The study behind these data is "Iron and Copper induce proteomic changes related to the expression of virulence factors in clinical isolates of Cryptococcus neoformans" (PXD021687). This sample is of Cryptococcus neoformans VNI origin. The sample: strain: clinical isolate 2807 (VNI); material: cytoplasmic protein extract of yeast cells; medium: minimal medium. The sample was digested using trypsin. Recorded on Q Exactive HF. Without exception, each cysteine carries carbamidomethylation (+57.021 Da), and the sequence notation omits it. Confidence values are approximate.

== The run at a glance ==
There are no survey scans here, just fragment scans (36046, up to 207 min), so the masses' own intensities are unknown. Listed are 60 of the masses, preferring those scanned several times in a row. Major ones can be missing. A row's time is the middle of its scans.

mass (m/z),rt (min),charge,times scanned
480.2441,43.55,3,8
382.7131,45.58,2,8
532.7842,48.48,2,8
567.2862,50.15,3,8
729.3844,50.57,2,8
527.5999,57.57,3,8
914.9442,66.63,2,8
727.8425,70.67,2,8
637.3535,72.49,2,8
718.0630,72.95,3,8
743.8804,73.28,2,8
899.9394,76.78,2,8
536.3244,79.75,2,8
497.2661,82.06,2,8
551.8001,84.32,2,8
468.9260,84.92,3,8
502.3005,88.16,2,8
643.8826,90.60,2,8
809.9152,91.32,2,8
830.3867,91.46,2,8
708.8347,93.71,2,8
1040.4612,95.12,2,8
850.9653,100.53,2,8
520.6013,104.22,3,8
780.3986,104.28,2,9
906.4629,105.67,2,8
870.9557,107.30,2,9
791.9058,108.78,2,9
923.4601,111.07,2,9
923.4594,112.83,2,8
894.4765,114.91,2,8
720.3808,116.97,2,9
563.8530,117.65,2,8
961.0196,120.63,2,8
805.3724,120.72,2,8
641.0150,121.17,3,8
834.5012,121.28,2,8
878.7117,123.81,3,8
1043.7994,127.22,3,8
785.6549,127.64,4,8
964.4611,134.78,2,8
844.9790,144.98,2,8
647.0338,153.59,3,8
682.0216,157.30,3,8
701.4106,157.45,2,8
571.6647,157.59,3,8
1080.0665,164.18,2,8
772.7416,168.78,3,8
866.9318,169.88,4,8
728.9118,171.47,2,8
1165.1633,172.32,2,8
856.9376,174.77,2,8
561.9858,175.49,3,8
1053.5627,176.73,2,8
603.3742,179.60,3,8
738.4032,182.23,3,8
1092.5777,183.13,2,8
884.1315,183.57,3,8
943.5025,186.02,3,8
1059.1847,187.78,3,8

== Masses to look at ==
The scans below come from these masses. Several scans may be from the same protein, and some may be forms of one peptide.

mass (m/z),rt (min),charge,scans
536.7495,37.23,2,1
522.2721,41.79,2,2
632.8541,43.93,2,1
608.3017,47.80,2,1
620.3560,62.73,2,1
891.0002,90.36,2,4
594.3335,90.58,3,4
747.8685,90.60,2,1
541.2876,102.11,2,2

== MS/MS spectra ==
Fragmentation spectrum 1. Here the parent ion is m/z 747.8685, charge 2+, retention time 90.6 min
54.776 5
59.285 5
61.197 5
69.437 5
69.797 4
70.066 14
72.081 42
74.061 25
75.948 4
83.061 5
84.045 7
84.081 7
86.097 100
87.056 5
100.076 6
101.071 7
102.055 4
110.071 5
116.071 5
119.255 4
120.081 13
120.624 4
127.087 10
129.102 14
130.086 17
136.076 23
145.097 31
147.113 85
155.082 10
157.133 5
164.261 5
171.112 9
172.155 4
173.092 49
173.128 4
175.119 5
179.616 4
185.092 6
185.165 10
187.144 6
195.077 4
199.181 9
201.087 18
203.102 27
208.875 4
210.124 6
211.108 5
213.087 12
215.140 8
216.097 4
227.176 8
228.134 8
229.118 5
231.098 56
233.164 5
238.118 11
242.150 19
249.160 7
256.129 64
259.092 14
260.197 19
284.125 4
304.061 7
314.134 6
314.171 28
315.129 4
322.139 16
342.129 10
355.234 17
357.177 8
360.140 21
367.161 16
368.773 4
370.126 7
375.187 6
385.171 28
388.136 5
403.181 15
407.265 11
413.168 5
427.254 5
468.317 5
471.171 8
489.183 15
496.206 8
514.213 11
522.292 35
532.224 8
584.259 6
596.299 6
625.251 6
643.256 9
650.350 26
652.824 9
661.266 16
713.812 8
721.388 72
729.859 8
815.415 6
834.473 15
Peak identities: 147.113 -> y1, 260.197 -> y2, 407.265 -> y3, 522.292 -> y4, 650.350 -> y5, 721.388 -> y6, 834.473 -> y7, 173.092 -> b2, 403.181 -> b4, 532.224 -> b5, 661.266 -> b6, 129.102 -> y1-H2O, 130.086 -> y1-NH3, 652.824 -> y11-H2O 2+, 155.082 -> b2-H2O, 256.129 -> b3-H2O, 385.171 -> b4-H2O, 514.213 -> b5-H2O, 643.256 -> b6-H2O, 145.097 -> a2, 375.187 -> a4, 185.092 -> internal-TT-H2O, 203.102 -> internal-TT, 213.087 -> internal-TE-H2O, 231.098 -> internal-TE, 259.092 -> internal-EE, 314.171 -> internal-EIA, 315.129 -> internal-AQD, 342.129 -> internal-TEE-H2O, 360.140 -> internal-TEE, 370.126 -> internal-EEE-H2O, 388.136 -> internal-EEE, 489.183 -> internal-TEEE, 74.061 -> imm(T), 84.045 -> imm(E-H2O), 84.081 -> imm(K-NH3), 86.097 -> imm(L/I), 101.071 -> imm(Q), 102.055 -> imm(E), 120.081 -> imm(F)
Match: ATTEEEIAQDFIK
Confidence in the match: near certain

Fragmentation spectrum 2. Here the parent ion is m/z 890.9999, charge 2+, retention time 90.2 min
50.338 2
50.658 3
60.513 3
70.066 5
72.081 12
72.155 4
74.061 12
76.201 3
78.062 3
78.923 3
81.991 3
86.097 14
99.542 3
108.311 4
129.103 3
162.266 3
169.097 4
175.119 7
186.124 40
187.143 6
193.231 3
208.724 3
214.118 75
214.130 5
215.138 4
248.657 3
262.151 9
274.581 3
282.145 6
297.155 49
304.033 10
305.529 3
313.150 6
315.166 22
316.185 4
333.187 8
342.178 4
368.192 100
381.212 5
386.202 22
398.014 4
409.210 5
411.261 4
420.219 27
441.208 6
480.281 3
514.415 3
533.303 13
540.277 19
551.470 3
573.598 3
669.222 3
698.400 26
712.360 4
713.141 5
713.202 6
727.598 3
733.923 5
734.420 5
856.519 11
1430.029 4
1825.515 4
Peak identities: 175.119 -> y1, 262.151 -> y2, 333.187 -> y3, 420.219 -> y4, 533.303 -> y5, 856.519 -> y8, 698.400 -> y13 2+, 733.923 -> y14 2+, 214.118 -> b2, 315.166 -> b3, 386.202 -> b4, 297.155 -> b3-H2O, 368.192 -> b4-H2O, 186.124 -> a2, 169.097 -> internal-AP, 313.150 -> internal-PSQ, 441.208 -> internal-PSQQ, 540.277 -> internal-PSQQV, 70.066 -> imm(P), 72.081 -> imm(V), 74.061 -> imm(T), 86.097 -> imm(L/I), 734.420 -> y14 2+ isotope
Match: NVTAPSQQVPLLLSASR
Confidence in the match: near certain

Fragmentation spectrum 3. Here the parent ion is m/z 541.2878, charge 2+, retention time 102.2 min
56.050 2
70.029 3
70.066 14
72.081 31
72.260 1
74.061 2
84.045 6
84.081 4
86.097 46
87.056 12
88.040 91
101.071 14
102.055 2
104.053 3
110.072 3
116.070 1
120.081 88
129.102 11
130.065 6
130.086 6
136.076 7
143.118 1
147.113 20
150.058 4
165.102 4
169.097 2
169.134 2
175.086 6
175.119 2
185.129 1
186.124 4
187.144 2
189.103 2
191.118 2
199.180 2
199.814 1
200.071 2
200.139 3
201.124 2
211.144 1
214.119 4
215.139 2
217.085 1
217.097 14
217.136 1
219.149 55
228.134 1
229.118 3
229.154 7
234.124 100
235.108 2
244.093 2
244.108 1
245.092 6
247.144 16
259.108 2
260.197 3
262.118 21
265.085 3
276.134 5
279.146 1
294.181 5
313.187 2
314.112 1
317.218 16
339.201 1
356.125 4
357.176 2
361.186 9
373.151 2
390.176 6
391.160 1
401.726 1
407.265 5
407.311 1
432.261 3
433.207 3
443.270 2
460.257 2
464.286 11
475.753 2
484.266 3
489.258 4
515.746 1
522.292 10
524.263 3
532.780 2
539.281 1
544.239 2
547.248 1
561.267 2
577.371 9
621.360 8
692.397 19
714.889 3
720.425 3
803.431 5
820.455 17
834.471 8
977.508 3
Peak identities: 147.113 -> y1, 260.197 -> y2, 317.218 -> y3, 464.286 -> y4, 577.371 -> y5, 692.397 -> y6, 820.455 -> y7, 484.266 -> y8 2+, 262.118 -> b2, 390.176 -> b3, 129.102 -> y1-H2O, 130.086 -> y1-NH3, 803.431 -> y7-NH3, 401.726 -> y7-H2O 2+, 475.753 -> y8-NH3 2+, 244.108 -> b2-H2O, 245.092 -> b2-NH3, 373.151 -> b3-NH3, 87.056 -> a1, 234.124 -> a2, 532.780 -> parent-NH3 2+, 201.124 -> internal-DL-CO, 229.118 -> internal-DL, 244.093 -> internal-QD, 276.134 -> internal-FQ, 357.176 -> internal-QDL, 391.160 -> internal-FQD, 433.207 -> internal-DLFG, 84.045 -> imm(Q-NH3), 84.081 -> imm(K-NH3), 86.097 -> imm(L/I), 88.040 -> imm(D), 101.071 -> imm(Q), 120.081 -> imm(F)
Match: NFQDLFGIK
Confidence in the match: near certain

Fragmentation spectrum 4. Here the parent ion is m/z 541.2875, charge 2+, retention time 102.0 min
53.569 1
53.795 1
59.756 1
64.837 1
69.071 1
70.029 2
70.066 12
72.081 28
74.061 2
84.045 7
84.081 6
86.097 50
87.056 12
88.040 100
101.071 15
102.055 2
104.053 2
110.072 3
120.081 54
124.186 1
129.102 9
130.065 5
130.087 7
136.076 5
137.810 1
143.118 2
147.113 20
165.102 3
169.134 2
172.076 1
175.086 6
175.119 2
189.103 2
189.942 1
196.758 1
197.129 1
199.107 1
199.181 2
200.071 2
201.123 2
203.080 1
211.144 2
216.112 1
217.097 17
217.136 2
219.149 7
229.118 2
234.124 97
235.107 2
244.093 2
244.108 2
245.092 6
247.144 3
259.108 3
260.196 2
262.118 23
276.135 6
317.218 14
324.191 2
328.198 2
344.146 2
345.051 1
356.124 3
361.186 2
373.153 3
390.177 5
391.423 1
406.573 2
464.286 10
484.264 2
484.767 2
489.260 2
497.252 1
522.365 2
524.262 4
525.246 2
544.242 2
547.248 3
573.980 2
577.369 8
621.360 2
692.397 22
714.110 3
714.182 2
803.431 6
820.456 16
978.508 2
The same precursor as scan 3 and at about the same time. Shared peaks include scan 3's y1, y2, y3, y4, y5, y6, y7 and y8 2+.
Peak identities: 147.113 -> y1, 260.196 -> y2, 317.218 -> y3, 464.286 -> y4, 577.369 -> y5, 692.397 -> y6, 820.456 -> y7, 484.264 -> y8 2+, 262.118 -> b2, 390.177 -> b3, 129.102 -> y1-H2O, 130.087 -> y1-NH3, 803.431 -> y7-NH3, 244.108 -> b2-H2O, 245.092 -> b2-NH3, 373.153 -> b3-NH3, 87.056 -> a1, 234.124 -> a2, 201.123 -> internal-DL-CO, 229.118 -> internal-DL, 244.093 -> internal-QD, 276.135 -> internal-FQ, 84.045 -> imm(Q-NH3), 84.081 -> imm(K-NH3), 86.097 -> imm(L/I), 88.040 -> imm(D), 101.071 -> imm(Q), 120.081 -> imm(F), 484.767 -> y8 2+ isotope
Match: NFQDLFGIK
Confidence in the match: near certain

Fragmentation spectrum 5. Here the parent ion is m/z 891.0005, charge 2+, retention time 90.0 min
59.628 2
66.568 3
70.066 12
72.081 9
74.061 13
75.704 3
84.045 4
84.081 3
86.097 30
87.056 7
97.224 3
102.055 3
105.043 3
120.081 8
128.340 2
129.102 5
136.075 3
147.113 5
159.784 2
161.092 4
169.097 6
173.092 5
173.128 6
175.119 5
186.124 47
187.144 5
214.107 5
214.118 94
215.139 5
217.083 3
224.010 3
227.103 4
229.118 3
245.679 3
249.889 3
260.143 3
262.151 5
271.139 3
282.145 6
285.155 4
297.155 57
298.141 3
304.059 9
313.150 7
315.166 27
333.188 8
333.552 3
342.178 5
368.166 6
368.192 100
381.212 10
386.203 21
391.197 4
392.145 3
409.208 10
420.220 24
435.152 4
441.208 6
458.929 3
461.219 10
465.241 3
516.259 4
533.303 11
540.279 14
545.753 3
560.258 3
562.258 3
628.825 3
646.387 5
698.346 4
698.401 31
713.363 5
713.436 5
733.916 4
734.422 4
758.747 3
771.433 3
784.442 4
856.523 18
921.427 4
Same precursor as scan 2 and at about the same time. Recurring here: scan 2's y1, y2, y3, y4, y5, y8, y13 2+ and y14 2+.
Peak identities: 175.119 -> y1, 262.151 -> y2, 333.188 -> y3, 420.220 -> y4, 533.303 -> y5, 646.387 -> y6, 856.523 -> y8, 698.401 -> y13 2+, 733.916 -> y14 2+, 784.442 -> y15 2+, 214.118 -> b2, 315.166 -> b3, 386.203 -> b4, 698.346 -> b7, 297.155 -> b3-H2O, 298.141 -> b3-NH3, 368.192 -> b4-H2O, 465.241 -> b5-H2O, 87.056 -> a1, 186.124 -> a2, 169.097 -> internal-AP, 173.092 -> internal-TA, 313.150 -> internal-PSQ, 441.208 -> internal-PSQQ, 540.279 -> internal-PSQQV, 70.066 -> imm(P), 72.081 -> imm(V), 74.061 -> imm(T), 84.045 -> imm(Q-NH3), 86.097 -> imm(L/I), 734.422 -> y14 2+ isotope
Match: NVTAPSQQVPLLLSASR
Confidence in the match: near certain

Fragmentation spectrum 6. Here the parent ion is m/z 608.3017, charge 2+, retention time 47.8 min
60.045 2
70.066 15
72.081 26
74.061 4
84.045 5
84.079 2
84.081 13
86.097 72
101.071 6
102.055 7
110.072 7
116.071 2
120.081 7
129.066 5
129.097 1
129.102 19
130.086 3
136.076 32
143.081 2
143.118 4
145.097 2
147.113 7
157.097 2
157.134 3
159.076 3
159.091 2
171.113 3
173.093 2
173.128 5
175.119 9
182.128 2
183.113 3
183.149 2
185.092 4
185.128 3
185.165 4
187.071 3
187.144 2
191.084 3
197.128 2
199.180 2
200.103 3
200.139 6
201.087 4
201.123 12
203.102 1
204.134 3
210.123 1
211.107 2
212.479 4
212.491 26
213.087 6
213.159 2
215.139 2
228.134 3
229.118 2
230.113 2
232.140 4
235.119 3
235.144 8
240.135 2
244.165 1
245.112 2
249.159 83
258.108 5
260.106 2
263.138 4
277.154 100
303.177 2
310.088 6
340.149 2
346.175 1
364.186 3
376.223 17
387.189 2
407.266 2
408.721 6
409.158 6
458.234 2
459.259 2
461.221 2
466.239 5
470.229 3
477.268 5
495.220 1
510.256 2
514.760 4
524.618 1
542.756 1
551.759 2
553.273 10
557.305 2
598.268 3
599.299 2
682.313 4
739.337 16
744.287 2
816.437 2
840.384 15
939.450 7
Peak identities: 175.119 -> y1, 232.140 -> y2, 303.177 -> y3, 466.239 -> y4, 553.273 -> y5, 682.313 -> y6, 739.337 -> y7, 840.384 -> y8, 939.450 -> y9, 470.229 -> y9 2+, 551.759 -> y10 2+, 277.154 -> b2, 376.223 -> b3, 477.268 -> b4, 461.221 -> y9-H2O 2+, 542.756 -> y10-H2O 2+, 459.259 -> b4-H2O, 249.159 -> a2, 599.299 -> parent-H2O 2+, 101.071 -> internal-AG-CO, 129.066 -> internal-AG, 159.076 -> internal-TG, 173.128 -> internal-VT-CO, 183.113 -> internal-VT-H2O, 187.071 -> internal-GE, 201.123 -> internal-VT, 235.144 -> internal-YV-CO, 263.138 -> internal-YV, 346.175 -> internal-YVT-H2O, 364.186 -> internal-YVT, 387.189 -> internal-VTGE, 60.045 -> imm(S), 72.081 -> imm(V), 74.061 -> imm(T), 84.045 -> imm(E-H2O), 86.097 -> imm(L/I), 102.055 -> imm(E), 136.076 -> imm(Y)
Match: IYVTGESYAGR
Confidence in the match: near certain

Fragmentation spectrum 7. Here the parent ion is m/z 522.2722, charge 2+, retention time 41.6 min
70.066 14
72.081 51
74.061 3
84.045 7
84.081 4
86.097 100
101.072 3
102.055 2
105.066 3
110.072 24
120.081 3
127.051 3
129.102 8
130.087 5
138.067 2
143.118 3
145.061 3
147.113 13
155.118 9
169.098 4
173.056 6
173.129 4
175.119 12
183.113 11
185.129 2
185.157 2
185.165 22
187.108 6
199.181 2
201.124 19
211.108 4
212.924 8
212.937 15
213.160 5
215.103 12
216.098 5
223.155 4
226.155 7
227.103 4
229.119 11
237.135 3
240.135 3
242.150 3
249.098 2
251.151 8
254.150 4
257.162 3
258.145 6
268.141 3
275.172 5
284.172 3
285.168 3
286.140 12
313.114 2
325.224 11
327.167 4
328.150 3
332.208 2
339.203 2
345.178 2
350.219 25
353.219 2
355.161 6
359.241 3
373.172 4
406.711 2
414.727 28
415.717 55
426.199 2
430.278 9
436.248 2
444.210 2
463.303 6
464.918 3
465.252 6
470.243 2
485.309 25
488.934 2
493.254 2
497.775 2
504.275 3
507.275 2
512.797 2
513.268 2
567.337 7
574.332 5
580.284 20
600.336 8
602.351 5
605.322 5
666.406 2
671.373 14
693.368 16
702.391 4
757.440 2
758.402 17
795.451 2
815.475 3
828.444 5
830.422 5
Peak identities: 147.113 -> y1, 275.172 -> y2, 485.309 -> y4, 600.336 -> y5, 671.373 -> y6, 758.402 -> y7, 436.248 -> y8 2+, 173.056 -> b2, 286.140 -> b3, 373.172 -> b4, 444.210 -> b5, 129.102 -> y1-H2O, 130.087 -> y1-NH3, 257.162 -> y2-H2O, 355.161 -> b4-H2O, 426.199 -> b5-H2O, 145.061 -> a2, 258.145 -> a3, 345.178 -> a4, 513.268 -> parent-H2O 2+, 339.203 -> internal-PIQ, 70.066 -> imm(P), 84.045 -> imm(Q-NH3), 84.081 -> imm(K-NH3), 86.097 -> imm(L/I), 101.072 -> imm(Q)
Match: GDLSADPIQK
Confidence in the match: near certain
Likely also present: LVHLSNGFR (2+), giving 175.119 -> y1, 213.160 -> b2, 350.219 -> b3, 463.303 -> b4, 493.254 -> y4, 580.284 -> y5, 693.368 -> y6, 830.422 -> y7

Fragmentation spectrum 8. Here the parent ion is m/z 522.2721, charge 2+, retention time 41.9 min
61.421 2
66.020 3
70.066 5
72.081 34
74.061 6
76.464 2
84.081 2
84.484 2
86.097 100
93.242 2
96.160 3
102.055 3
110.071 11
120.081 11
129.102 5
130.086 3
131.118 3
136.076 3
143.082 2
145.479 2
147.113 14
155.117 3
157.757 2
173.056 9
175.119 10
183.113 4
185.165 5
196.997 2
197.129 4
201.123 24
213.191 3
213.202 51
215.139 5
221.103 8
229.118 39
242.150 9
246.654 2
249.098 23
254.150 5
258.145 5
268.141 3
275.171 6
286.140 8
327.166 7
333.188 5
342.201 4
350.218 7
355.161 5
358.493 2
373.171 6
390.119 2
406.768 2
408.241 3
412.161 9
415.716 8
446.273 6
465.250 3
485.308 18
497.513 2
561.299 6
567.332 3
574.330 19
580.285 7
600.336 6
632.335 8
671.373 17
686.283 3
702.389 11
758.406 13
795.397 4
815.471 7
Same precursor as scan 7 and at about the same time. Shared peaks include scan 7's b3, b4, y1, y2, y4, y5, y6 and y7.
Peak identities: 147.113 -> y1, 275.171 -> y2, 485.308 -> y4, 600.336 -> y5, 671.373 -> y6, 758.406 -> y7, 173.056 -> b2, 286.140 -> b3, 373.171 -> b4, 129.102 -> y1-H2O, 130.086 -> y1-NH3, 355.161 -> b4-H2O, 258.145 -> a3, 70.066 -> imm(P), 84.081 -> imm(K-NH3), 86.097 -> imm(L/I)
Match: GDLSADPIQK
Confidence in the match: near certain
Likely also present: VEIQGQTLR (2+), giving 175.119 -> y1, 229.118 -> b2, 342.201 -> b3, 574.330 -> y5, 702.389 -> y6, 815.471 -> y7

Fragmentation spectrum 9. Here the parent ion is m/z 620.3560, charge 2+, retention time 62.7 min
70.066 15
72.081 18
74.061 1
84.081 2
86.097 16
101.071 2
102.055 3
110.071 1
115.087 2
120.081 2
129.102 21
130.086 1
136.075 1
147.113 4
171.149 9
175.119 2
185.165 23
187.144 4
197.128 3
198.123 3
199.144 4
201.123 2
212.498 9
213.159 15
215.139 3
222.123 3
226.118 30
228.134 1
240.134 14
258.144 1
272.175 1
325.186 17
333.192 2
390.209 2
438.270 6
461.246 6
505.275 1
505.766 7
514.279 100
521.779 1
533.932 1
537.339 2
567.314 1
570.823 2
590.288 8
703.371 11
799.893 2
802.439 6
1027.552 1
Peak identities: 175.119 -> y1, 390.209 -> y3, 461.246 -> y4, 590.288 -> y5, 703.371 -> y6, 802.439 -> y7, 1027.552 -> y9, 514.279 -> y9 2+, 570.823 -> y10 2+, 213.159 -> b2, 438.270 -> b4, 537.339 -> b5, 505.275 -> y9-H2O 2+, 505.766 -> y9-NH3 2+, 185.165 -> a2, 198.123 -> internal-PQ-CO, 226.118 -> internal-PQ, 228.134 -> internal-QV, 325.186 -> internal-PQV, 567.314 -> internal-PQVIE, 70.066 -> imm(P), 72.081 -> imm(V), 74.061 -> imm(T), 86.097 -> imm(L/I), 101.071 -> imm(Q), 102.055 -> imm(E)
Match: VLPQVIEATNR
Confidence in the match: near certain

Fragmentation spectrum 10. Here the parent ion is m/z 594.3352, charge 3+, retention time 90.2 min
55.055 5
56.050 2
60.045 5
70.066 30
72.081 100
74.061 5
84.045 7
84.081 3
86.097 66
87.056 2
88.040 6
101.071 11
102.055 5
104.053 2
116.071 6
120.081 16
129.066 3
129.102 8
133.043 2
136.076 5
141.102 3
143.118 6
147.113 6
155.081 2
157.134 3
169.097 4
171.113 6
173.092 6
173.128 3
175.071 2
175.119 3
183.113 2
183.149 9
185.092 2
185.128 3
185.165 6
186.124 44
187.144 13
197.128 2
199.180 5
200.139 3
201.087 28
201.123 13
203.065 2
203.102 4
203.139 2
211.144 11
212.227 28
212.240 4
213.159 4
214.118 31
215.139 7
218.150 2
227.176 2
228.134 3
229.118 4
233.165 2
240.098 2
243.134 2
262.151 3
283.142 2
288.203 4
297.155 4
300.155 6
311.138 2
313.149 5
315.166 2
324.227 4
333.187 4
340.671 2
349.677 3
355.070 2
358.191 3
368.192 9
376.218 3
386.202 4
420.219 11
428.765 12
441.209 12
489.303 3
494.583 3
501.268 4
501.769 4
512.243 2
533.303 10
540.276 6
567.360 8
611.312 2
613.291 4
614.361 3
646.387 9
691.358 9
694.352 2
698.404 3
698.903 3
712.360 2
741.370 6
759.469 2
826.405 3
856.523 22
The same neutral mass as scan 2, in a different charge state and at about the same time. Recurring here: scan 2's b4, y1, y2, y3, y4, y5, y8 and y13 2+.
Peak identities: 175.119 -> y1, 262.151 -> y2, 333.187 -> y3, 420.219 -> y4, 533.303 -> y5, 646.387 -> y6, 759.469 -> y7, 856.523 -> y8, 428.765 -> y8 2+, 698.404 -> y13 2+, 214.118 -> b2, 315.166 -> b3, 386.202 -> b4, 826.405 -> b8, 297.155 -> b3-H2O, 368.192 -> b4-H2O, 87.056 -> a1, 186.124 -> a2, 141.102 -> internal-AP-CO, 155.081 -> internal-TA-H2O, 169.097 -> internal-AP, 173.092 -> internal-TA, 173.128 -> internal-VT-CO, 183.113 -> internal-VT-H2O, 183.149 -> internal-PL-CO, 185.092 -> internal-PS, 197.128 -> internal-VP, 199.180 -> internal-LL-CO, 200.139 -> internal-QV-CO, 201.123 -> internal-VT, 211.144 -> internal-PL, 227.176 -> internal-LL, 228.134 -> internal-QV, 313.149 -> internal-PSQ, 324.227 -> internal-PLL, 441.209 -> internal-PSQQ, 540.276 -> internal-PSQQV, 60.045 -> imm(S), 70.066 -> imm(P), 72.081 -> imm(V), 74.061 -> imm(T), 84.045 -> imm(Q-NH3), 86.097 -> imm(L/I), 101.071 -> imm(Q), 698.903 -> y13 2+ isotope
Match: NVTAPSQQVPLLLSASR
Confidence in the match: near certain

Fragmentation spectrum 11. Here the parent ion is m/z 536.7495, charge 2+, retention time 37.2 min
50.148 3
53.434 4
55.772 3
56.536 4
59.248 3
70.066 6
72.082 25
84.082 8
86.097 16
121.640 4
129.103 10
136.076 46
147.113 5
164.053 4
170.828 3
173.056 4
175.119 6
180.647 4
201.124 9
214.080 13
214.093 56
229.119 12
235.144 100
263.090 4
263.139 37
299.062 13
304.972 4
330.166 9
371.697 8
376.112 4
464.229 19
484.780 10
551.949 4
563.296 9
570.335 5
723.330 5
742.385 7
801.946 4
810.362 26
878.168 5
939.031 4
Peak identities: 175.119 -> y1, 464.229 -> y4, 563.296 -> y5, 723.330 -> y6, 810.362 -> y7, 263.139 -> b2, 235.144 -> a2, 72.082 -> imm(V), 136.076 -> imm(Y)
Match: YVSCVGMTR
Confidence in the match: near certain

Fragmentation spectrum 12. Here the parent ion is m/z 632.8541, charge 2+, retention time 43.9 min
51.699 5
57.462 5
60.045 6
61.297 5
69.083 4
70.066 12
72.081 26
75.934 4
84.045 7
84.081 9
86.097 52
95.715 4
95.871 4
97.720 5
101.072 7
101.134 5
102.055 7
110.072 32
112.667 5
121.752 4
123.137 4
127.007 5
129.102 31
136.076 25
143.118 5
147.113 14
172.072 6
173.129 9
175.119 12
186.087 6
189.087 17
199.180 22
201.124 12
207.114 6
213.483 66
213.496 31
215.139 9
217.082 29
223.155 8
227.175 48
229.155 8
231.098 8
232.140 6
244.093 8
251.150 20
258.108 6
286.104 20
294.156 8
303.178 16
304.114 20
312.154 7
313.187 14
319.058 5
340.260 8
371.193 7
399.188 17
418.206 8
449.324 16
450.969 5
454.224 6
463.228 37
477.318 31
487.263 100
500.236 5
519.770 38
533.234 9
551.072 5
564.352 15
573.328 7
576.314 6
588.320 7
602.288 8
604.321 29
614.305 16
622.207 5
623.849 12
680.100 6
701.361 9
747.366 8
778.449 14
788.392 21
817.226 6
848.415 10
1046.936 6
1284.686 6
Peak identities: 175.119 -> y1, 232.140 -> y2, 487.263 -> y5, 602.288 -> y6, 701.361 -> y7, 788.392 -> y8, 463.228 -> y9 2+, 519.770 -> y10 2+, 576.314 -> y11 2+, 227.175 -> b2, 340.260 -> b3, 477.318 -> b4, 564.352 -> b5, 778.449 -> b7, 454.224 -> y9-H2O 2+, 199.180 -> a2, 449.324 -> a4, 623.849 -> parent-H2O 2+, 223.155 -> internal-LH-CO, 251.150 -> internal-LH, 312.154 -> internal-VDP, 399.188 -> internal-SVDP, 60.045 -> imm(S), 70.066 -> imm(P), 72.081 -> imm(V), 86.097 -> imm(L/I), 110.072 -> imm(H)
Match: IILHSVDPASGR
Confidence in the match: near certain

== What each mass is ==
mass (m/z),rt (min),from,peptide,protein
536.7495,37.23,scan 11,YVSCVGMTR,Phospholipase A-2-activating protein (J9VP10)
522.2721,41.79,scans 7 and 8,GDLSADPIQK,Carboxypeptidase (J9VTZ8)
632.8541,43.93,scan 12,IILHSVDPASGR,Phospholipase A-2-activating protein (J9VP10)
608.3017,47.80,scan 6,IYVTGESYAGR,Carboxypeptidase (J9VTZ8)
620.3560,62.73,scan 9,VLPQVIEATNR,Carboxypeptidase (J9VTZ8)
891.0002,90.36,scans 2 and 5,NVTAPSQQVPLLLSASR,Phospholipase A-2-activating protein (J9VP10)
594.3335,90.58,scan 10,NVTAPSQQVPLLLSASR,Phospholipase A-2-activating protein (J9VP10)
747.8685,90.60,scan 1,ATTEEEIAQDFIK,Carboxypeptidase (J9VTZ8)
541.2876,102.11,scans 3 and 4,NFQDLFGIK,Carboxypeptidase (J9VTZ8)

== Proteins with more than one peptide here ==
- Scans 1, 3, 4, 6, 7, 8 and 9: 5 peptides of Carboxypeptidase (CNAG_00919, J9VTZ8). These scans cover residues 190-202, 206-214, 218-228 and 417-437 of its 548 residues.
- Scans 2, 5, 10, 11 and 12: 3 peptides of Phospholipase A-2-activating protein (CNAG_05084, J9VP10). These scans cover residues 20-36, 65-73 and 181-192 of its 842 residues.